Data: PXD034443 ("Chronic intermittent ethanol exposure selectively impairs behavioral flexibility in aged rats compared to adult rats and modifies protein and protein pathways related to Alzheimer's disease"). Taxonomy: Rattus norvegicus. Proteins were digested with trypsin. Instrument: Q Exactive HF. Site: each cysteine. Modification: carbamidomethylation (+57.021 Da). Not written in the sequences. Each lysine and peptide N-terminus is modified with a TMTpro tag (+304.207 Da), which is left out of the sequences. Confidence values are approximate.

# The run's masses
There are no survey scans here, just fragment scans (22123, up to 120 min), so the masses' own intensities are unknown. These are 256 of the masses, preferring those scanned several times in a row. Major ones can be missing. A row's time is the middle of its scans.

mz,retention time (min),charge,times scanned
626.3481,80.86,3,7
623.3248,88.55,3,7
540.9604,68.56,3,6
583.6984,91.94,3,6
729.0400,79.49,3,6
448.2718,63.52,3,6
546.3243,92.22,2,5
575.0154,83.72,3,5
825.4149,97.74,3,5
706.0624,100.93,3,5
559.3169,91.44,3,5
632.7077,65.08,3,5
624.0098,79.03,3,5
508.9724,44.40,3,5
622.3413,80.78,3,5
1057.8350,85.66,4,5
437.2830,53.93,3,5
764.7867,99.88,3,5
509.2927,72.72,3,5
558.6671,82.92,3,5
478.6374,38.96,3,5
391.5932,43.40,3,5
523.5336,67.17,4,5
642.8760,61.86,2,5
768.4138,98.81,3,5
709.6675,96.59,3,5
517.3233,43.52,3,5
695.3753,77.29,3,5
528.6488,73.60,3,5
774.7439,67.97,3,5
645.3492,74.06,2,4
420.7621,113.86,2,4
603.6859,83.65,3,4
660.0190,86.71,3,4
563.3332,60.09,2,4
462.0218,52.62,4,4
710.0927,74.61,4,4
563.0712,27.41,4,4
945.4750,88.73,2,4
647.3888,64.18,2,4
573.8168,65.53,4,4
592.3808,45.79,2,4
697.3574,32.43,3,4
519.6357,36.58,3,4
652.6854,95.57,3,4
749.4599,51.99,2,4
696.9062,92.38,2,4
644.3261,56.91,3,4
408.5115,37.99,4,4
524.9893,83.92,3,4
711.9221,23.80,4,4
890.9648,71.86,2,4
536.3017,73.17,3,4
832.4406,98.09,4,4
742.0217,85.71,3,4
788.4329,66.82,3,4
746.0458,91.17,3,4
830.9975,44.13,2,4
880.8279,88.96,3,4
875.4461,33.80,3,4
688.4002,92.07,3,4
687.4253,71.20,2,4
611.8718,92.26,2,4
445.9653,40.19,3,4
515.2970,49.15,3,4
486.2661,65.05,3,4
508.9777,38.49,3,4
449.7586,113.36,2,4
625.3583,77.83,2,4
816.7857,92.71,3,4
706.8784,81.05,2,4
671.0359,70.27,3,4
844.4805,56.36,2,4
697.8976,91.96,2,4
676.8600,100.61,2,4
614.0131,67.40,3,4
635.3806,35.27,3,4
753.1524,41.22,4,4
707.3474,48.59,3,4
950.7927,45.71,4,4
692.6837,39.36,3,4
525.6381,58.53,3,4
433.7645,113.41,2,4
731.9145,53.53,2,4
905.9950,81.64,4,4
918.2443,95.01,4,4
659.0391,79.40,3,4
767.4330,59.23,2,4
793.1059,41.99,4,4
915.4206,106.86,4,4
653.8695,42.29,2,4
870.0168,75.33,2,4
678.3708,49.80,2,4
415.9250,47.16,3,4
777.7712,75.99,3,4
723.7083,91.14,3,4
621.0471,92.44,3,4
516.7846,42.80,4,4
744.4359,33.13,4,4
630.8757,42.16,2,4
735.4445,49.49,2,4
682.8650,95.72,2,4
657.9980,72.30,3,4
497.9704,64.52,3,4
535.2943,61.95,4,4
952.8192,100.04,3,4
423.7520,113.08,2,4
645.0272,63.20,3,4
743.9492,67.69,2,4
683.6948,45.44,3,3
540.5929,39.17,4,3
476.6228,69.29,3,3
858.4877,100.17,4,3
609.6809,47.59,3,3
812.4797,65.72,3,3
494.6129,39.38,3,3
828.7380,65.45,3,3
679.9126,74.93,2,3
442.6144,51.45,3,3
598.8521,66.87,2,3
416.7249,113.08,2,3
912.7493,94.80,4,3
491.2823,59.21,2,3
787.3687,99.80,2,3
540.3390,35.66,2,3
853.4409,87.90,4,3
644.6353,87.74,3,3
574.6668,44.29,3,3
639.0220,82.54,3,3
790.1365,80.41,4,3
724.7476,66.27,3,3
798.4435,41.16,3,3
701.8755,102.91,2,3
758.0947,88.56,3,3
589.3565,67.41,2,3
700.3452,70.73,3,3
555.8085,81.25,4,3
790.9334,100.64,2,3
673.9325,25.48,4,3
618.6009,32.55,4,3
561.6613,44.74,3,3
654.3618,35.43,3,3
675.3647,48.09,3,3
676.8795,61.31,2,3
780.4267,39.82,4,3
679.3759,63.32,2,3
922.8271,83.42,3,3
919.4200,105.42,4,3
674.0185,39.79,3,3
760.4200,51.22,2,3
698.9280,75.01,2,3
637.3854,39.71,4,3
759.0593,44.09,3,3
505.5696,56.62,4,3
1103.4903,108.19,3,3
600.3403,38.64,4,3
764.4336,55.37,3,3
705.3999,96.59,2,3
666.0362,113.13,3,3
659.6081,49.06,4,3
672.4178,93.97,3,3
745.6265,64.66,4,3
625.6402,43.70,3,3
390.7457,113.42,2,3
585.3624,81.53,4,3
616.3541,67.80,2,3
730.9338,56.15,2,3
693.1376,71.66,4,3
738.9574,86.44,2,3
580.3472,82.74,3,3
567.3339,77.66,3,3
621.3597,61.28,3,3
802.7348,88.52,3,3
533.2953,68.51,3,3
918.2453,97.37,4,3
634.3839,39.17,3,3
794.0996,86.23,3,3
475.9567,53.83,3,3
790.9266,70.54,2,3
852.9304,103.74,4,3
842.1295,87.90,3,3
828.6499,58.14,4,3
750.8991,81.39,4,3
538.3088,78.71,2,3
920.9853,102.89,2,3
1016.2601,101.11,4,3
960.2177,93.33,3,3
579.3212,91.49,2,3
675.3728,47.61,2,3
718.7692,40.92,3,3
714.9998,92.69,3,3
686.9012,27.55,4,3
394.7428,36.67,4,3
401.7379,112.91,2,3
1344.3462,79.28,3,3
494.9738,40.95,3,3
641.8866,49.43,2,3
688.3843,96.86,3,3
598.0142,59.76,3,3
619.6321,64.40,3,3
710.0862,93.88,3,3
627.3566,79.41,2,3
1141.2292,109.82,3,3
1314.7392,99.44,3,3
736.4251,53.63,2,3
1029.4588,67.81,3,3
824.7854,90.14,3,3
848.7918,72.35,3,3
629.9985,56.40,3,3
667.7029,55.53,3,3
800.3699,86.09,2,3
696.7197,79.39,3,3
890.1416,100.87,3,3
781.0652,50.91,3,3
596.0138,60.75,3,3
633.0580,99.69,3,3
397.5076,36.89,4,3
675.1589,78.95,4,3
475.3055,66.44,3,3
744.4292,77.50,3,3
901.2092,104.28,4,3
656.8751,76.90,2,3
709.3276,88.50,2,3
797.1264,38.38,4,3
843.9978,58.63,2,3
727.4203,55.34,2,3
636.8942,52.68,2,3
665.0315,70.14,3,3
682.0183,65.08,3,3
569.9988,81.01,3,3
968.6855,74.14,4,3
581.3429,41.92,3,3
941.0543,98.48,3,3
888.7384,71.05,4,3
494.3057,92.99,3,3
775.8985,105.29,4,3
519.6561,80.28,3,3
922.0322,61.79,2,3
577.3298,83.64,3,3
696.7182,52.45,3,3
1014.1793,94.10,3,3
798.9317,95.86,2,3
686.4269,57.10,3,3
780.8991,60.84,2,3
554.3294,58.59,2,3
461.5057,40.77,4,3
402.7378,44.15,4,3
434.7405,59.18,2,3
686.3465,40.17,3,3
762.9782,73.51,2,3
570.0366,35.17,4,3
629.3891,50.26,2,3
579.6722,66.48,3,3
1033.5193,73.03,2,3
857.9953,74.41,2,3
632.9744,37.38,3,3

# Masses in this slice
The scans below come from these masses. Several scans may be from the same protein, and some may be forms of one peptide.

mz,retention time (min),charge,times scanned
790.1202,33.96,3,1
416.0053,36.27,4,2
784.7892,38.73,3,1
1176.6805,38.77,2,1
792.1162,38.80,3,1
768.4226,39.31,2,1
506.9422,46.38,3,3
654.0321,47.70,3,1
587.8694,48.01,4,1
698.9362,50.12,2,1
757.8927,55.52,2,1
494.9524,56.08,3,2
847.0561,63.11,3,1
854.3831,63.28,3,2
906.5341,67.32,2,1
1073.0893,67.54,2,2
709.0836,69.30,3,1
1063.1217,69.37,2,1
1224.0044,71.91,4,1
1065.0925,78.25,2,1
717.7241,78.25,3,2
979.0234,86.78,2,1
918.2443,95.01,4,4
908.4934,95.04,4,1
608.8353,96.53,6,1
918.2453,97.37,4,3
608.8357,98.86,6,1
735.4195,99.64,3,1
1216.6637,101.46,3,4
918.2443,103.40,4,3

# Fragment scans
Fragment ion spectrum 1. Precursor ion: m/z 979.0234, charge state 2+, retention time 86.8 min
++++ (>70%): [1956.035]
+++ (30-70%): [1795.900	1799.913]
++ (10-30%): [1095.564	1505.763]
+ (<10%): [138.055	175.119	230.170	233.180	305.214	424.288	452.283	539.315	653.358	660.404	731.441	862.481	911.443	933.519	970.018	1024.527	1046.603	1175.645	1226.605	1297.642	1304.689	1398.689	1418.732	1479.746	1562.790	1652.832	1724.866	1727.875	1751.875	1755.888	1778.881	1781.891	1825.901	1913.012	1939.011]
What it could be: {"FSNEEIAMATVTALR": "99%"}
Annotation: 1505.763 y14; 1095.564 b7; 911.443 b5; 1024.527 b6; 452.283 b1; 1046.603 y10; 1175.645 y11; 175.119 y1; 933.519 y9; 970.018 parent-H2O^2; 1418.732 y13; 1226.605 b8; 305.214 whole tag; 424.288 a1; 1304.689 y12; 1297.642 b9; 862.481 y8; 731.441 y7; 539.315 b2; 653.358 b3; 1398.689 b10; 660.404 y6; 1479.746 b11-H2O

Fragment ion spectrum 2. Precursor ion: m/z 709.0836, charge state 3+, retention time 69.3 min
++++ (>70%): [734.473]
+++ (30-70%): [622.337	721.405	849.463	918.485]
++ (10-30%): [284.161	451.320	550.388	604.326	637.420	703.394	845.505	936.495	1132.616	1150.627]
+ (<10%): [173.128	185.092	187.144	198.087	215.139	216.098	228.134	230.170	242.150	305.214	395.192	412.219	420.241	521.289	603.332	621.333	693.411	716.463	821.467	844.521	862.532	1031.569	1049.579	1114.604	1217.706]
What it could be: {"DTTVQSLTLQPSVK": "99%"}
Annotation: 734.473 y4; 721.405 b4; 849.463 b5; 918.485 b6-H2O; 622.337 b3; 936.495 b6; 451.320 y1; 1132.616 b8-H2O; 637.420 y3; 1150.627 b8; 845.505 y5-NH3; 550.388 y2; 284.161 PSV internal; 604.326 b3-H2O; 844.521 y5-H2O; 1031.569 b7-H2O; 187.144 LT-CO internal; 198.087 QS-H2O internal; 1049.579 b7; 693.411 a4; 215.139 LT internal; 412.219 QPSV internal; 420.241 b1; 862.532 y5; 185.092 PS internal; 716.463 y4-H2O; 521.289 b2; 821.467 a5; 216.098 QS internal; 228.134 VQ internal; 305.214 whole tag; 242.150 LQ internal

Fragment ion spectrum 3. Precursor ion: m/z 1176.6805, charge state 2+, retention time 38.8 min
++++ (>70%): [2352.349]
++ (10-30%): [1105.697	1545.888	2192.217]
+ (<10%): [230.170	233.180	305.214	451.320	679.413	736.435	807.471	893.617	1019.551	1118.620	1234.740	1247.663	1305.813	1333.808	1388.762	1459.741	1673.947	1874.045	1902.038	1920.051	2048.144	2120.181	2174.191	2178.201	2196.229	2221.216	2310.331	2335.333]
What it could be: {"KRPDEVPDAGPMK": "99%"}
Annotation: 2352.349 parent; 1545.888 b8; 1105.697 b4; 807.471 y5; 1019.551 y7; 1234.740 b5; 1333.808 b6; 451.320 y1; 679.413 y3; 736.435 y4; 1673.947 b10; 1247.663 y9; 1902.038 b12; 893.617 b2; 1874.045 a12; 1305.813 a6; 1118.620 y8; 305.214 whole tag; 1459.741 y11

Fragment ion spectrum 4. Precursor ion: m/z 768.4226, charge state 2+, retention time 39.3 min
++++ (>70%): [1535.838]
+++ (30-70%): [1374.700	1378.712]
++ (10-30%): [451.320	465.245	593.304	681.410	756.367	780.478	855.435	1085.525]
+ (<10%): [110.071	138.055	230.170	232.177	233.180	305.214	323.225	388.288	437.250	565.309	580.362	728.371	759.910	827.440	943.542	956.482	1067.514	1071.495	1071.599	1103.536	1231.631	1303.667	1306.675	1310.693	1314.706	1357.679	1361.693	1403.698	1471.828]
What it could be: {"CQYVTEK": "99%"}
Annotation: 1535.838 parent; 855.435 b4; 756.367 b3; 681.410 y3; 451.320 y1; 593.304 b2; 780.478 y4; 1085.525 b6; 465.245 b1; 956.482 b5; 943.542 y5; 305.214 whole tag; 728.371 a3; 580.362 y2; 1071.599 y6; 827.440 a4; 437.250 a1; 565.309 a2; 759.910 parent-NH3^2; 1067.514 b6-H2O

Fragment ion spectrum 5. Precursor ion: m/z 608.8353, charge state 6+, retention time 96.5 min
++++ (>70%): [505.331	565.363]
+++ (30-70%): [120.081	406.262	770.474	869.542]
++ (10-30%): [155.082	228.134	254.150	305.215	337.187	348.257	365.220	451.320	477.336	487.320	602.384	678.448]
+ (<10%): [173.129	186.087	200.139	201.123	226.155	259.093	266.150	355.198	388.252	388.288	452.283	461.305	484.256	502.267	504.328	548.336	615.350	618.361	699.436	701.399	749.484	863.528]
What it could be: {"TVPPAVPGVTFLSGGQSEEEASINLNAINK": "90%"}
Annotation: 505.331 b2; 565.363 y2; 869.542 b6; 770.474 b5; 120.081 Imm-F; 406.262 b1; 451.320 y1; 155.082 PG internal; 602.384 b3; 678.448 y3; 254.150 VPG internal; 365.220 VPPA internal; 228.134 IN internal; 305.215 whole tag; 487.320 b2-H2O; 477.336 a2; 355.198 PGVT internal; 749.484 y4; 548.336 y2-NH3; 502.267 PGVTF internal; 201.123 VT internal; 863.528 y5; 699.436 b4; 615.350 PGVTFL internal; 266.150 PPA internal; 173.129 VT-CO internal; 186.087 GQ internal; 200.139 IN-CO internal; 259.093 EE internal

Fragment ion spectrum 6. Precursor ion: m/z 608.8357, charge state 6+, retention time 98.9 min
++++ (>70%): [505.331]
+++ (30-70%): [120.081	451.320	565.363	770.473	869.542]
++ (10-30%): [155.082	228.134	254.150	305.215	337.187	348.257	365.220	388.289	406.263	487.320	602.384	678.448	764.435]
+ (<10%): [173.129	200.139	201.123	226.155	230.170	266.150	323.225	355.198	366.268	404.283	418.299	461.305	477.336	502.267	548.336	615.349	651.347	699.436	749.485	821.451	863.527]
The same precursor as scan 5, but 2 min later. Recurring here: that scan's b4, b5, b6, y1, y2, y3, y4 and y5.
What it could be: {"TVPPAVPGVTFLSGGQSEEEASINLNAINK": "90%"}
Annotation: 505.331 b2; 565.363 y2; 120.081 Imm-F; 869.542 b6; 770.473 b5; 451.320 y1; 406.263 b1; 305.215 whole tag; 155.082 PG internal; 678.448 y3; 602.384 b3; 254.150 VPG internal; 487.320 b2-H2O; 228.134 IN internal; 365.220 VPPA internal; 355.198 PGVT internal; 477.336 a2; 749.485 y4; 548.336 y2-NH3; 173.129 VT-CO internal; 615.349 PGVTFL internal; 502.267 PGVTF internal; 863.527 y5; 699.436 b4; 266.150 PPA internal; 201.123 VT internal; 200.139 IN-CO internal

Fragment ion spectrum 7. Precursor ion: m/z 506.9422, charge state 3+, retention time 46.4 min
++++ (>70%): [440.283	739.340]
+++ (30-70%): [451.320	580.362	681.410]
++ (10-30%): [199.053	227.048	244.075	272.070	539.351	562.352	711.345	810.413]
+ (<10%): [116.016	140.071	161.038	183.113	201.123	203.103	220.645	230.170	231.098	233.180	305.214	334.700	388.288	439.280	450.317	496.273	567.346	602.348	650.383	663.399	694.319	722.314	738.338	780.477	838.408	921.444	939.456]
Relative to scan 4, the neutral mass is about 17.03 Da lighter. The peaks in common include scan 4's y1, y2, y3 and y4. Shifted by that mass: scan 4's b3 to 739.340, b4 to 838.408, b5 to 939.456.
What it could be: {"CQ(-17.03)YVTEK": "75%"}
Annotation: 739.340 b3; 451.320 y1; 681.410 y3; 580.362 y2; 711.345 a3; 562.352 y2-H2O; 810.413 a4; 838.408 b4; 203.103 TE-CO internal; 939.456 b5; 305.214 whole tag; 722.314 b3-NH3; 201.123 VT internal; 231.098 TE internal; 663.399 y3-H2O; 921.444 b5-H2O; 183.113 VT-H2O internal; 780.477 y4

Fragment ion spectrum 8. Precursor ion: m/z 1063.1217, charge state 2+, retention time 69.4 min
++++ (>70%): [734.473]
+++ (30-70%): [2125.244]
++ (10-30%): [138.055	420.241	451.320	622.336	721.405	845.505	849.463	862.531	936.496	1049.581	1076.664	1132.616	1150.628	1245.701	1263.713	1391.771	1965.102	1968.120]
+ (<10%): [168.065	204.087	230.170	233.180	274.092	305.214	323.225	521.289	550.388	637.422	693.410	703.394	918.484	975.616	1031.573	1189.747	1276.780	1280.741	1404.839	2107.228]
Same neutral mass as scan 2, at another charge and at about the same time. The peaks in common include that scan's b6, b7, b8, y1, y2, y3, y4 and y5.
What it could be: {"DTTVQSLTLQPSVK": "99%"}
Annotation: 734.473 y4; 2125.244 parent; 1391.771 b10; 451.320 y1; 849.463 b5; 721.405 b4; 1150.628 b8; 936.496 b6; 1049.581 b7; 1245.701 b9-H2O; 622.336 b3; 1132.616 b8-H2O; 420.241 b1; 845.505 y5-NH3; 1263.713 b9; 1076.664 y7; 862.531 y5; 1031.573 b7-H2O; 918.484 b6-H2O; 550.388 y2; 975.616 y6; 1276.780 y9; 305.214 whole tag; 693.410 a4; 521.289 b2; 1404.839 y10; 637.422 y3; 1189.747 y8; 703.394 b4-H2O

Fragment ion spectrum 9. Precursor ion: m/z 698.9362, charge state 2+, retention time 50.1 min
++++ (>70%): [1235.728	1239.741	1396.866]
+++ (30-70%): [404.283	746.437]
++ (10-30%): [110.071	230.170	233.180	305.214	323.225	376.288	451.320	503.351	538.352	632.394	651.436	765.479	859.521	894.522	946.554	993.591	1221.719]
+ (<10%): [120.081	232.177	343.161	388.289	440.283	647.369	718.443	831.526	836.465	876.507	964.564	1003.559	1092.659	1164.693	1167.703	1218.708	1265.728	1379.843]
What it could be: {"VVENISK": "90%"}
Annotation: 1396.866 parent; 404.283 b1; 746.437 b4; 538.352 y2; 993.591 y6; 859.521 b5; 305.214 whole tag; 451.320 y1; 376.288 a1; 632.394 b3; 503.351 b2; 894.522 y5; 765.479 y4; 651.436 y3; 946.554 b6; 831.526 a5; 718.443 a4; 876.507 y5-H2O; 343.161 VEN internal

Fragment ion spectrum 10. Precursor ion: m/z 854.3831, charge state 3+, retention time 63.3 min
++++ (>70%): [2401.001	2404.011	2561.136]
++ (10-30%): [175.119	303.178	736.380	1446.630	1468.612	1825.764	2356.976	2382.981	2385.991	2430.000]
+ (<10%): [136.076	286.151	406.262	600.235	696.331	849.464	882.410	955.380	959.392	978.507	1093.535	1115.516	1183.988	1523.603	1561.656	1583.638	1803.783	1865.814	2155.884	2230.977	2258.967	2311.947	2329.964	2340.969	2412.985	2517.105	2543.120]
What it could be: {"TTNDLEDSYGQEWTYEQR, carrying a sodium ion in place of a proton (+21.982 Da) at an undetermined site": "90%"}
Annotation: 2561.136 parent; 1825.764 y14; 1446.630 y11; 303.178 y2; 736.380 b4; 175.119 y1; 882.410 y6; 2258.967 b16; 1583.638 y12; 136.076 Imm-Y; 2155.884 y17; 1115.516 b7; 849.464 b5; 286.151 y2-NH3; 2230.977 a16; 978.507 b6; 406.262 b1; 1865.814 b13; 696.331 y5

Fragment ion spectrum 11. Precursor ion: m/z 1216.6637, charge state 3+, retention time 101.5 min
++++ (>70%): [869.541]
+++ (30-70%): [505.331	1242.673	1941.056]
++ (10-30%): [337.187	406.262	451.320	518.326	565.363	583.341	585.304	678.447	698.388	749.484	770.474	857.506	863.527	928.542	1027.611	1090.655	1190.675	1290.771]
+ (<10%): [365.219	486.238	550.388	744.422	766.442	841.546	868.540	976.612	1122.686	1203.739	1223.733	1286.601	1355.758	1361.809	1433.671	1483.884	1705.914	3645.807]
The same neutral mass as scan 5, at another charge, but 5 min later. Recurring here: that scan's b2, b5, b6, y1, y2, y3, y4 and y5.
What it could be: {"TVPPAVPGVTFLSGGQSEEEASINLNAINK": "99%"}
Annotation: 869.541 b6; 505.331 b2; 1090.655 y7; 565.363 y2; 770.474 b5; 451.320 y1; 863.527 y5; 678.447 y3; 749.484 y4; 1290.771 y9; 406.262 b1; 1122.686 b9; 976.612 y6; 1203.739 y8; 1361.809 y10; 841.546 a6; 365.219 VPPA internal; 1483.884 b12; 1223.733 b10

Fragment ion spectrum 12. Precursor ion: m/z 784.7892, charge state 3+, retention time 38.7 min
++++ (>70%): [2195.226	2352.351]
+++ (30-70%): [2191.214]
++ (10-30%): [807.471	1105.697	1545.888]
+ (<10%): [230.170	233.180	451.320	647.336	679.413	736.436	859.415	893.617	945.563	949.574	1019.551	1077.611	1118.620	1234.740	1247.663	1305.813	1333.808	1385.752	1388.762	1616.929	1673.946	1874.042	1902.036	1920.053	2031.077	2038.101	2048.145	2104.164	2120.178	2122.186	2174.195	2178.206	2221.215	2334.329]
The same neutral mass as scan 3, at another charge and at about the same time. Shared peaks include scan 3's b12, y1, y3, y4, y5, y7, y8 and y9.
What it could be: {"KRPDEVPDAGPMK": "99%"}
Annotation: 2352.351 parent; 1545.888 b8; 1105.697 b4; 807.471 y5; 1234.740 b5; 1019.551 y7; 1333.808 b6; 1673.946 b10; 679.413 y3; 736.436 y4; 451.320 y1; 1305.813 a6; 1616.929 b9; 1902.036 b12; 1247.663 y9; 1874.042 a12; 893.617 b2; 1118.620 y8

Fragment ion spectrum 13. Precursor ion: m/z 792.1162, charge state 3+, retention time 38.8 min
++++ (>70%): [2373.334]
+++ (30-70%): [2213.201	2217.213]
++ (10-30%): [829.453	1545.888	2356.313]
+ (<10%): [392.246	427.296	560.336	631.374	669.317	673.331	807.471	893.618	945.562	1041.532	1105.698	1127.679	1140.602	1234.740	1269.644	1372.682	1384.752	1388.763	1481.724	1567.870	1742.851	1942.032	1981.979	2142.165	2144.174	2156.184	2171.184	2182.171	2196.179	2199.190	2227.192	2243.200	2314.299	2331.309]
What it could be: {"KRPDEVPDAGPMK and a sodium ion in place of a proton (+21.982 Da), position not fixed by the fragments": "40%"}
Annotation: 1105.698 b4; 1269.644 y9; 1567.870 b8; 807.471 y5; 1140.602 y8; 1234.740 b5; 1481.724 y11; 1041.532 y7; 893.618 b2

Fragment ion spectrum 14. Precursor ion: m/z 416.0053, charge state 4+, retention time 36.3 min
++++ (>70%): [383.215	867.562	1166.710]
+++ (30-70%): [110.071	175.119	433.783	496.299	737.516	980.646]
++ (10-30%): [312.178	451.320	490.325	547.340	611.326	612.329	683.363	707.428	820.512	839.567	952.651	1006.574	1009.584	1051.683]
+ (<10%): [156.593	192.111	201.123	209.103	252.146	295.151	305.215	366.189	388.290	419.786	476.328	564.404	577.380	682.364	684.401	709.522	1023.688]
What it could be: {"KELADIAHR": "99%"}
Annotation: 383.215 y3; 737.516 b1; 433.783 b2^2; 175.119 y1; 110.071 Imm-H; 496.299 y4; 312.178 y2; 611.326 y5; 490.325 b3^2; 305.215 whole tag; 295.151 y2-NH3; 209.103 AH internal; 156.593 y2^2; 366.189 y3-NH3; 709.522 a1; 682.364 y6; 192.111 y3^2

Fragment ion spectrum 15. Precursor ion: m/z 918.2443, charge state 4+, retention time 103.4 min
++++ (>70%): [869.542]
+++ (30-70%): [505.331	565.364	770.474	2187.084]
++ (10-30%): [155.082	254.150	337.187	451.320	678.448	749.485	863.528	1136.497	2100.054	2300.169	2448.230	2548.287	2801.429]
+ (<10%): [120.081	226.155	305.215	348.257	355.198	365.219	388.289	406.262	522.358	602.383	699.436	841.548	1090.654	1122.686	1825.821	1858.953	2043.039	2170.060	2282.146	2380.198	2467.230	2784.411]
Relative to scan 6, the neutral mass is about 21.98 Da heavier. The peaks in common include scan 6's b4, b5, b6, y1, y2, y3, y4 and y5.
What it could be: {"TVPPAVPGVTFLSGGQSEEEASINLNAINK, carrying a sodium ion in place of a proton (+21.982 Da) at an undetermined site": "90%"}
Annotation: 869.542 b6; 505.331 b2; 770.474 b5; 2187.084 y18; 565.364 y2; 2100.054 y17; 451.320 y1; 678.448 y3; 2300.169 y19; 2801.429 y24; 863.528 y5; 2548.287 y21; 155.082 PG internal; 749.485 y4; 254.150 VPG internal; 2784.411 y24-NH3; 2467.230 b22; 2043.039 y16; 2170.060 y18-NH3; 406.262 b1; 602.383 b3; 355.198 PGVT internal; 120.081 Imm-F; 2380.198 b21; 365.219 VPPA internal; 2282.146 y19-H2O; 305.215 whole tag; 841.548 a6; 1090.654 y7; 1122.686 b9; 699.436 b4

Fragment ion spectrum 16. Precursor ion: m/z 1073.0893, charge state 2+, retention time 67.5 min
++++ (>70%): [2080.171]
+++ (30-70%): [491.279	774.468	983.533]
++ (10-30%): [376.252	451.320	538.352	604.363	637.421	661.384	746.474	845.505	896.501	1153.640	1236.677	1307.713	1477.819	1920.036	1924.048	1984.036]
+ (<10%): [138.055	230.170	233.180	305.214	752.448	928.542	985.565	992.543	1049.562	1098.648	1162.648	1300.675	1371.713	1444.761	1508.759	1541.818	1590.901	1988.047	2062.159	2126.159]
What it could be: {"ADIGIAM(+15.99)GISGSDVSK": "99%"}
Annotation: 491.279 b2; 774.468 b5; 983.533 y7; 661.384 b4; 845.505 b6; 538.352 y2; 1307.713 y11-CH4SO; 1153.640 y9; 637.421 y3; 604.363 b3; 451.320 y1; 896.501 y6; 1236.677 y10-CH4SO; 746.474 a5; 376.252 b1; 1477.819 y13-CH4SO; 1371.713 y11; 1444.761 b13-CH4SO; 1098.648 b9-CH4SO; 928.542 b7-CH4SO; 1590.901 y14-CH4SO; 752.448 y4; 1162.648 b9; 985.565 b8-CH4SO; 305.214 whole tag; 992.543 b7; 1049.562 b8; 1508.759 b13; 1300.675 y10; 1541.818 y13

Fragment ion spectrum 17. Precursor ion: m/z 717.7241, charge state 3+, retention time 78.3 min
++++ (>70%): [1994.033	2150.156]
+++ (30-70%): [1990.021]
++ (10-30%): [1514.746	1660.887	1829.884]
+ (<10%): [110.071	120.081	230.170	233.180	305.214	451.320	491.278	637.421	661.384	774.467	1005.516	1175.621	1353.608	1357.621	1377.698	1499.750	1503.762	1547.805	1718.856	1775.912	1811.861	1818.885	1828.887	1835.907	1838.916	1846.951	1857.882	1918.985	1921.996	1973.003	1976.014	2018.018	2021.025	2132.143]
Compared with scan 16, this peptide measures about 5.99 Da heavier. Shared peaks include that scan's b2, b4, b5, y1 and y3. Shifted by that mass: scan 16's b13 to 1514.746, y11 to 1377.698, y13 to 1547.805.
What it could be: {"ADIGIAMGISGSDVSK and a sodium ion in place of a proton (+21.982 Da), position not fixed by the fragments": "90%"}
Annotation: 1660.887 y14; 1514.746 b13; 491.278 b2; 451.320 y1; 1547.805 y13; 637.421 y3; 1377.698 y11; 661.384 b4; 305.214 whole tag; 1175.621 y9; 1775.912 y15; 774.467 b5; 1005.516 y7

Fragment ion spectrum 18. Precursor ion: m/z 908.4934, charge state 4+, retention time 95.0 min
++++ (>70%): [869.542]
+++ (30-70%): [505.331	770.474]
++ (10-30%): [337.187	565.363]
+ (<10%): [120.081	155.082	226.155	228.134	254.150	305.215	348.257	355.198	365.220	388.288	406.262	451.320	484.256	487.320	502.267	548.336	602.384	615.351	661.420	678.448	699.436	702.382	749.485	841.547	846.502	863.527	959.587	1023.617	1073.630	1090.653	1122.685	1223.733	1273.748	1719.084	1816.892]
What it could be: not identified

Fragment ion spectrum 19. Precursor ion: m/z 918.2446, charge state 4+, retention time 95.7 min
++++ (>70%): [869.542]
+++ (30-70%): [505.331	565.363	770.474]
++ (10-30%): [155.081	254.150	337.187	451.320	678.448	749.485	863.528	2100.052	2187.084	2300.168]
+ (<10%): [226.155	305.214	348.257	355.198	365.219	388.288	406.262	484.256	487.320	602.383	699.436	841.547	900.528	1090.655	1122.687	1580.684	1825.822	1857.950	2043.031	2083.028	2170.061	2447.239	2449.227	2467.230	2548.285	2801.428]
Same precursor as scan 15, but 8 min earlier. Shared peaks include that scan's y5, y7, y16, y17, y18, y19, y21 and y24.
What it could be: {"TVPPAVPGVTFLSGGQSEEEASINLNAINK, carrying a sodium ion in place of a proton (+21.982 Da) at an undetermined site": "90%"}
Annotation: 869.542 b6; 505.331 b2; 770.474 b5; 565.363 y2; 2187.084 y18; 2100.052 y17; 678.448 y3; 451.320 y1; 863.528 y5; 2300.168 y19; 155.081 PG internal; 254.150 VPG internal; 749.485 y4; 406.262 b1; 602.383 b3; 2801.428 y24; 355.198 PGVT internal; 2449.227 b22-H2O; 1857.950 y14; 2043.031 y16; 2170.061 y18-NH3; 2548.285 y21; 365.219 VPPA internal; 841.547 a6; 699.436 b4; 2467.230 b22; 1090.655 y7; 1122.687 b9; 2447.239 y20; 487.320 b2-H2O; 305.214 whole tag; 2083.028 y17-NH3

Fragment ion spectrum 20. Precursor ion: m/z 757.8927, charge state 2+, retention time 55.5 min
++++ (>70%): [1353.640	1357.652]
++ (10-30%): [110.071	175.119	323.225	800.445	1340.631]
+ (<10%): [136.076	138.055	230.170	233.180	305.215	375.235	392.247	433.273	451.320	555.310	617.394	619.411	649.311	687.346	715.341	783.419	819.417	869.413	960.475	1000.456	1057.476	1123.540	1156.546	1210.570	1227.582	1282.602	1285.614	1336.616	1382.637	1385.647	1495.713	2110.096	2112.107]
What it could be: {"SYCPGMGVALR": "99%"}
Annotation: 175.119 y1; 800.445 y8; 715.341 b3; 1057.476 b7; 305.215 whole tag; 1123.540 y10; 960.475 y9; 392.247 b1; 869.413 b5; 783.419 y8-NH3; 136.076 Imm-Y; 1000.456 b6; 1227.582 b9; 687.346 a3; 1156.546 b8; 555.310 b2

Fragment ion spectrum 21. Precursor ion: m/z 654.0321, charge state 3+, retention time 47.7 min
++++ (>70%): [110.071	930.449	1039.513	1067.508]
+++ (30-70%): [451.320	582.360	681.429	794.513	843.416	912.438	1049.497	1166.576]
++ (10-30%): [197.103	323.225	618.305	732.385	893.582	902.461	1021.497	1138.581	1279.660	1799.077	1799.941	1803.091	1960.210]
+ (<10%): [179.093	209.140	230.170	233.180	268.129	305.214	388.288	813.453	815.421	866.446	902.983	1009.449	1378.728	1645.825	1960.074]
What it could be: {"ED(-18.01)SPQSHVLVMK": "35%", "EDS(-18.01)PQSHVLVMK": "25%", "E(-18.01)DSPQSHVLVMK": "25%"}
These differ only in where the modification sits.
Annotation, assuming the first: 1039.513 a7; 110.071 Imm-H; 930.449 b6; 1067.508 b7; 794.513 y4; 582.360 y2; 843.416 b5; 681.429 y3; 1166.576 b8; 451.320 y1; 1049.497 b7-H2O; 912.438 b6-H2O; 1279.660 b9; 1138.581 a8; 618.305 b3; 893.582 y5; 1378.728 b10; 1960.074 parent; 305.214 whole tag; 815.421 a5

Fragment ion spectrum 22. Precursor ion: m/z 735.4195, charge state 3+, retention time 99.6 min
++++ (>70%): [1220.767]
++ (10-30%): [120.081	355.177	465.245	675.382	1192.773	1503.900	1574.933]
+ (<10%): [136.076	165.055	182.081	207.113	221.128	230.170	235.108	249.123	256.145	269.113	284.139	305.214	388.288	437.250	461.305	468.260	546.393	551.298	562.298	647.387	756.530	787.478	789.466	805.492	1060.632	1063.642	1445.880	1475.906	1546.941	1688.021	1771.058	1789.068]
What it could be: {"CPLLKPWALTFSY": "99%"}
Annotation: 1220.767 b5; 1574.933 b8; 465.245 b1; 120.081 Imm-F; 675.382 b3; 355.177 PWA internal; 1503.900 b7; 1192.773 a5; 1771.058 b10-H2O; 284.139 PW internal; 269.113 y2; 756.530 PLLK internal; 256.145 PW-CO internal; 182.081 y1; 1688.021 b9; 1475.906 a7; 305.214 whole tag; 647.387 a3; 221.128 TF-CO internal; 1546.941 a8; 136.076 Imm-Y; 235.108 FS internal; 1789.068 b10; 546.393 LK internal; 207.113 FS-CO internal; 468.260 PWAL internal; 437.250 a1; 562.298 b2; 787.478 KPWA internal; 249.123 TF internal

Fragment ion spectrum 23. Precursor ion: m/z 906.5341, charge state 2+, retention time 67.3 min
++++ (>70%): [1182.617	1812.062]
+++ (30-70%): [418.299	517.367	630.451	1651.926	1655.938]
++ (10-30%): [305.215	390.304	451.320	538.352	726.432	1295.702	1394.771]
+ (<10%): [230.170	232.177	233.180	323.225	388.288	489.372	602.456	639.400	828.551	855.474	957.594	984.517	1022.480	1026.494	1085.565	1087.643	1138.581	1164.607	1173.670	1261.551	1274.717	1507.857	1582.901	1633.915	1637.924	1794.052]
What it could be: {"LVLPTEESTSK": "99%"}
Annotation: 1812.062 parent; 1182.617 y8; 630.451 b3; 517.367 b2; 418.299 b1; 1295.702 y9; 726.432 y4; 1394.771 y10; 305.215 whole tag; 451.320 y1; 390.304 a1; 538.352 y2; 855.474 y5; 639.400 y3; 1164.607 y8-H2O; 984.517 y6; 602.456 a3; 489.372 a2; 957.594 b6; 1173.670 b8; 1274.717 b9; 828.551 b5; 1085.565 y7

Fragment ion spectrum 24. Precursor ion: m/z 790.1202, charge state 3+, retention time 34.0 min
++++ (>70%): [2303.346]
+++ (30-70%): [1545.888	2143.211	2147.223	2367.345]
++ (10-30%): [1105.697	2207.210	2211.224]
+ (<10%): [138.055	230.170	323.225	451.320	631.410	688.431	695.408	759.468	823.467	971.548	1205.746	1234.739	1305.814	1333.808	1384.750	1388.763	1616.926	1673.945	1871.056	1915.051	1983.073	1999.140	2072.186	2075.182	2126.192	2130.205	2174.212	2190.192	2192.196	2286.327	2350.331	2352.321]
Against scan 3, the neutral mass is about 15.99 Da heavier. Recurring here: scan 3's b4, b5, b6, b8, b10 and y1. Shifted by that mass: scan 3's y3 to 695.408, y5 to 823.467.
What it could be: {"KRPDEVPDAGPM(+15.99)K": "99%"}
Annotation: 1545.888 b8; 1105.697 b4; 759.468 y5-CH4SO; 1234.739 b5; 1333.808 b6; 1673.945 b10; 971.548 y7-CH4SO; 1305.814 a6; 823.467 y5; 1616.926 b9; 451.320 y1; 688.431 y4-CH4SO; 631.410 y3-CH4SO; 695.408 y3

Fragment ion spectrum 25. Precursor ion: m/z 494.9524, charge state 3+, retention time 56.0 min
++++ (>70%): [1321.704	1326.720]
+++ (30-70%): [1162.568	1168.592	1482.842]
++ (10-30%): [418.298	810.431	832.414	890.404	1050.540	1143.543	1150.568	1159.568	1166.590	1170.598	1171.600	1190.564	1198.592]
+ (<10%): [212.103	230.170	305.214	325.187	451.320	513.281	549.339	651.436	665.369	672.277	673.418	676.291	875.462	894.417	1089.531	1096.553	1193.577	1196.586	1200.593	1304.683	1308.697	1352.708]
What it could be: no peptide assigned

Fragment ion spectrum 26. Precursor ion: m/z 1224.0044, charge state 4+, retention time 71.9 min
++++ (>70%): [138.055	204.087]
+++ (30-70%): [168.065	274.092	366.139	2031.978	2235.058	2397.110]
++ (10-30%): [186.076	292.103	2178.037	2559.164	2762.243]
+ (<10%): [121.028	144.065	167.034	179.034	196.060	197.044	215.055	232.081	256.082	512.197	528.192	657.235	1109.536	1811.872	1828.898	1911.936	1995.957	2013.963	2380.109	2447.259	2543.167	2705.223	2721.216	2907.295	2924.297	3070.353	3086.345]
What it could be: no confident match

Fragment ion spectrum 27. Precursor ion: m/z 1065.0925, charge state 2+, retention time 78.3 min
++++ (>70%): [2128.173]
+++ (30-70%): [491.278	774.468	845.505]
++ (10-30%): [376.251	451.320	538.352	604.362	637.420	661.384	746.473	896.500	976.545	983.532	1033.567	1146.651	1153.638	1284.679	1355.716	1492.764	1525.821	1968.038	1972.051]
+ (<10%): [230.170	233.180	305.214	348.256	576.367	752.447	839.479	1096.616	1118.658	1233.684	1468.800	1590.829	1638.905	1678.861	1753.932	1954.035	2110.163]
Relative to scan 16, this peptide measures about 15.99 Da lighter. The peaks in common include that scan's b6, y1, y2, y3, y4, y6, y7 and y9. Shifted by that mass: scan 16's b7 to 976.545, b8 to 1033.567, b9 to 1146.651, b13 to 1492.764, y10 to 1284.679.
What it could be: {"ADIGIAMGISGSDVSK": "99%"}
Annotation: 491.278 b2; 774.468 b5; 845.505 b6; 983.532 y7; 661.384 b4; 1355.716 y11; 1153.638 y9; 538.352 y2; 637.420 y3; 1033.567 b8; 1284.679 y10; 604.362 b3; 976.545 b7; 1146.651 b9; 451.320 y1; 896.500 y6; 1492.764 b13; 1525.821 y13; 376.251 b1; 746.473 a5; 1638.905 y14; 305.214 whole tag; 752.447 y4; 1233.684 b10; 839.479 y5; 1096.616 y8; 1753.932 y15; 1468.800 y12; 1118.658 a9; 348.256 a1; 1678.861 b15; 576.367 a3

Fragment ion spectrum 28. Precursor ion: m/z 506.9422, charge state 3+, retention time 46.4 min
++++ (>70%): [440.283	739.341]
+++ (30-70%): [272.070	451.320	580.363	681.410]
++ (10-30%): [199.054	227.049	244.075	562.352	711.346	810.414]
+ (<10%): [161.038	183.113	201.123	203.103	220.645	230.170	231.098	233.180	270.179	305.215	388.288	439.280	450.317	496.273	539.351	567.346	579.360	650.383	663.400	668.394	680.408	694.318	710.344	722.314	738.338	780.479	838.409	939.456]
Relative to scan 4, this peptide measures about 17.03 Da lighter. Shared peaks include scan 4's y1, y2, y3 and y4. Shifted by that mass: that scan's b3 to 739.341, b4 to 838.409, b5 to 939.456.
What it could be: {"CQ(-17.03)YVTEK": "75%"}
Annotation: 739.341 b3; 681.410 y3; 451.320 y1; 580.363 y2; 711.346 a3; 562.352 y2-H2O; 810.414 a4; 838.409 b4; 203.103 TE-CO internal; 939.456 b5; 722.314 b3-NH3; 305.215 whole tag; 201.123 VT internal; 231.098 TE internal; 663.400 y3-H2O; 780.479 y4; 183.113 VT-H2O internal

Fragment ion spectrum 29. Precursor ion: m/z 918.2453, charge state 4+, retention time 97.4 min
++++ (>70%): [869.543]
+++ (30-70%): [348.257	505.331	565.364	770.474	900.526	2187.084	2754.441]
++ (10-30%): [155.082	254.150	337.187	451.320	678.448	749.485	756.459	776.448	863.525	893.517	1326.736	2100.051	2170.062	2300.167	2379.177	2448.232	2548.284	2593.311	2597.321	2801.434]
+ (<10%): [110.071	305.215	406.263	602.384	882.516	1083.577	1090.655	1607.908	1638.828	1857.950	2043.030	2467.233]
Same precursor as scan 19, but 2 min later. A modification may sit on another residue here, which would move the fragments between the two sites. The peaks in common include that scan's y7, y14, y16, y17, y18, y19, y21 and y24.
What it could be: {"TVPPAVPGVTFLSGGQSEEEASINLNAINK with a sodium ion in place of a proton (+21.982 Da); the site is not settled": "90%"}
Annotation: 869.543 b6; 505.331 b2; 770.474 b5; 565.364 y2; 2187.084 y18; 2100.051 y17; 451.320 y1; 2801.434 y24; 2300.167 y19; 678.448 y3; 863.525 y5; 2548.284 y21; 749.485 y4; 254.150 VPG internal; 2170.062 y18-NH3; 155.082 PG internal; 2467.233 b22; 2043.030 y16; 602.384 b3; 1857.950 y14; 406.263 b1; 1090.655 y7; 305.215 whole tag

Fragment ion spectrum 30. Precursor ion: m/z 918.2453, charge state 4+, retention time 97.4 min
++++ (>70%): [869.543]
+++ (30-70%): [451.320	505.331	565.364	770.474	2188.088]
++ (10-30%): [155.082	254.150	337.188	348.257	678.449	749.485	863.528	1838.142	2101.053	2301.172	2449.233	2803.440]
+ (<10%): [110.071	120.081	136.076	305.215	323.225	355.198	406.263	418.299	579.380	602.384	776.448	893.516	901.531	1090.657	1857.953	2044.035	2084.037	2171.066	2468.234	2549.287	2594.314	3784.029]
What it could be: {"TVPPAVPGVTFLSGGQSEEEASINLNAINK + a sodium ion in place of a proton (+21.982 Da) (site open)": "40%"}
Annotation: 869.543 b6; 505.331 b2; 770.474 b5; 565.364 y2; 451.320 y1; 678.449 y3; 2449.233 b22-H2O; 863.528 y5; 749.485 y4; 254.150 VPG internal; 155.082 PG internal; 120.081 Imm-F; 406.263 b1; 602.384 b3; 1857.953 y14; 1090.657 y7; 305.215 whole tag; 355.198 PGVT internal

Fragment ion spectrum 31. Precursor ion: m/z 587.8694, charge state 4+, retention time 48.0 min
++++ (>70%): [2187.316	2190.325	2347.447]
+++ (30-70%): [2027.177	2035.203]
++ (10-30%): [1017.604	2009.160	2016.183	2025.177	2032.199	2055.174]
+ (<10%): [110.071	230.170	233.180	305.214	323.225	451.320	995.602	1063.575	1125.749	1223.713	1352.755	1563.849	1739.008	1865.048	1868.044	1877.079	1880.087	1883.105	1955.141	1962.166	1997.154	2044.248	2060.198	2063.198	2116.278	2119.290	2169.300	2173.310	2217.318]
What it could be: {"EKELDELKK": "90%"}
Annotation: 1223.713 b5; 451.320 y1; 1125.749 y4; 305.214 whole tag; 1352.755 b6; 995.602 b3

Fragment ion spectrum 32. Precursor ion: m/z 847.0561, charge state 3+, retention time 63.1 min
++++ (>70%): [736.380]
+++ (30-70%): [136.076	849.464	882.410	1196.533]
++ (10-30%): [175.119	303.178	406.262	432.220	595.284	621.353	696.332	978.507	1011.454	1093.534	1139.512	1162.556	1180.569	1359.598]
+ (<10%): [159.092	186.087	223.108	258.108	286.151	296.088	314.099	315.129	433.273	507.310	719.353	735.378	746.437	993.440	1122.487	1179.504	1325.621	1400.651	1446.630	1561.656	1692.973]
Relative to scan 10, this peptide measures about 21.98 Da lighter. Shared peaks include that scan's b4, b5, b6, y1, y2, y5, y6 and y11. Moved by the same mass: scan 10's b7 to 1093.534, y12 to 1561.656.
What it could be: {"TTNDLEDSYGQEWTYEQR": "99%"}
Annotation: 736.380 b4; 1196.533 y9; 136.076 Imm-Y; 882.410 y6; 849.464 b5; 696.332 y5; 1011.454 y7; 978.507 b6; 1162.556 b8-H2O; 1093.534 b7; 595.284 y4; 303.178 y2; 1180.569 b8; 621.353 b3; 175.119 y1; 1139.512 y8; 1359.598 y10; 406.262 b1; 432.220 y3; 159.092 Imm-W; 1446.630 y11; 507.310 b2; 1561.656 y12; 1179.504 y9-NH3; 186.087 GQ internal; 993.440 y7-H2O; 315.129 GQE internal; 1122.487 y8-NH3; 286.151 y2-NH3; 719.353 b4-NH3; 1400.651 b10; 1325.621 b9-H2O; 258.108 QE internal

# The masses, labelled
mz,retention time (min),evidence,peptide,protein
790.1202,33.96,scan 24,KRPDEVPDAGPM(+15.99)K,Nptn
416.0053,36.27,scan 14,KELADIAHR,Aldoa
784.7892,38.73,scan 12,KRPDEVPDAGPMK,Nptn
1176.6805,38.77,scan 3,KRPDEVPDAGPMK,Nptn
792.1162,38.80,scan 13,KRPDEVPDAGPMK + a sodium ion in place of a proton (+21.982 Da) (site open) (only a guess),"Nptn, if the peptide is right"
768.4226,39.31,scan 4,CQYVTEK,Aldoa
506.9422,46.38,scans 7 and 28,CQ(-17.03)YVTEK (uncertain),"Aldoa, if the peptide is right"
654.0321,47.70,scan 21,ED(-18.01)SPQSHVLVMK (site uncertain),Atp1a2
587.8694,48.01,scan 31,EKELDELKK,Atp1a2
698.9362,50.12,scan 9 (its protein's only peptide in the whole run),VVENISK,Fbxl20 (rests on one peptide)
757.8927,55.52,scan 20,SYCPGMGVALR,Atp1a2
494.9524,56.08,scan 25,unassigned,-
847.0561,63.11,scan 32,TTNDLEDSYGQEWTYEQR,Atp1a2
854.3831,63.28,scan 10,TTNDLEDSYGQEWTYEQR with a sodium ion in place of a proton (+21.982 Da) (unlocalised),Atp1a2
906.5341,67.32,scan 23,LVLPTEESTSK,Vwa8
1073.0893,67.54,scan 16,ADIGIAM(+15.99)GISGSDVSK,Atp1a2
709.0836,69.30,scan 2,DTTVQSLTLQPSVK,Vwa8
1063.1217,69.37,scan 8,DTTVQSLTLQPSVK,Vwa8
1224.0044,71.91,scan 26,unassigned,-
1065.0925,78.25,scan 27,ADIGIAMGISGSDVSK,Atp1a2
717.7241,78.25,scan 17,ADIGIAMGISGSDVSK + a sodium ion in place of a proton (+21.982 Da) (site open),Atp1a2
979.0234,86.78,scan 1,FSNEEIAMATVTALR,Aldoa
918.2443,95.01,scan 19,TVPPAVPGVTFLSGGQSEEEASINLNAINK with a sodium ion in place of a proton (+21.982 Da); the site is not settled,Aldoa
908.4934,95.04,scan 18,unassigned,-
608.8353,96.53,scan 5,TVPPAVPGVTFLSGGQSEEEASINLNAINK,Aldoa
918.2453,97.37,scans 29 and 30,TVPPAVPGVTFLSGGQSEEEASINLNAINK + a sodium ion in place of a proton (+21.982 Da) (site open),Aldoa
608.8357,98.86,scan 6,TVPPAVPGVTFLSGGQSEEEASINLNAINK,Aldoa
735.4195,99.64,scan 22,CPLLKPWALTFSY,Aldoa
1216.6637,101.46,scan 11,TVPPAVPGVTFLSGGQSEEEASINLNAINK,Aldoa
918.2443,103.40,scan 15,"TVPPAVPGVTFLSGGQSEEEASINLNAINK, carrying a sodium ion in place of a proton (+21.982 Da) at an undetermined site",Aldoa

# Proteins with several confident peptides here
- Scans 1, 4, 5, 6, 11, 14, 15, 19, 22 and 29: 5 peptides of Fructose-bisphosphate aldolase A (Aldoa, P05065). These scans cover residues 14-22, 202-208, 244-258 and 260-302 of its 364 residues. Scans 7, 28 and 30 may belong here too.
- Scans 2, 8 and 23: 2 peptides of von Willebrand factor A domain-containing protein 8 (Vwa8, A0A0G2K3W1). These scans cover residues 809-822 and 1204-1214 of its 1905 residues.
- Scans 10, 16, 17, 20, 21, 27, 31 and 32: 5 peptides of Sodium/potassium-transporting ATPase subunit alpha-2 (Atp1a2, P06686). These scans cover residues 27-35, 494-505, 725-740, 891-908 and 966-976 of its 1020 residues.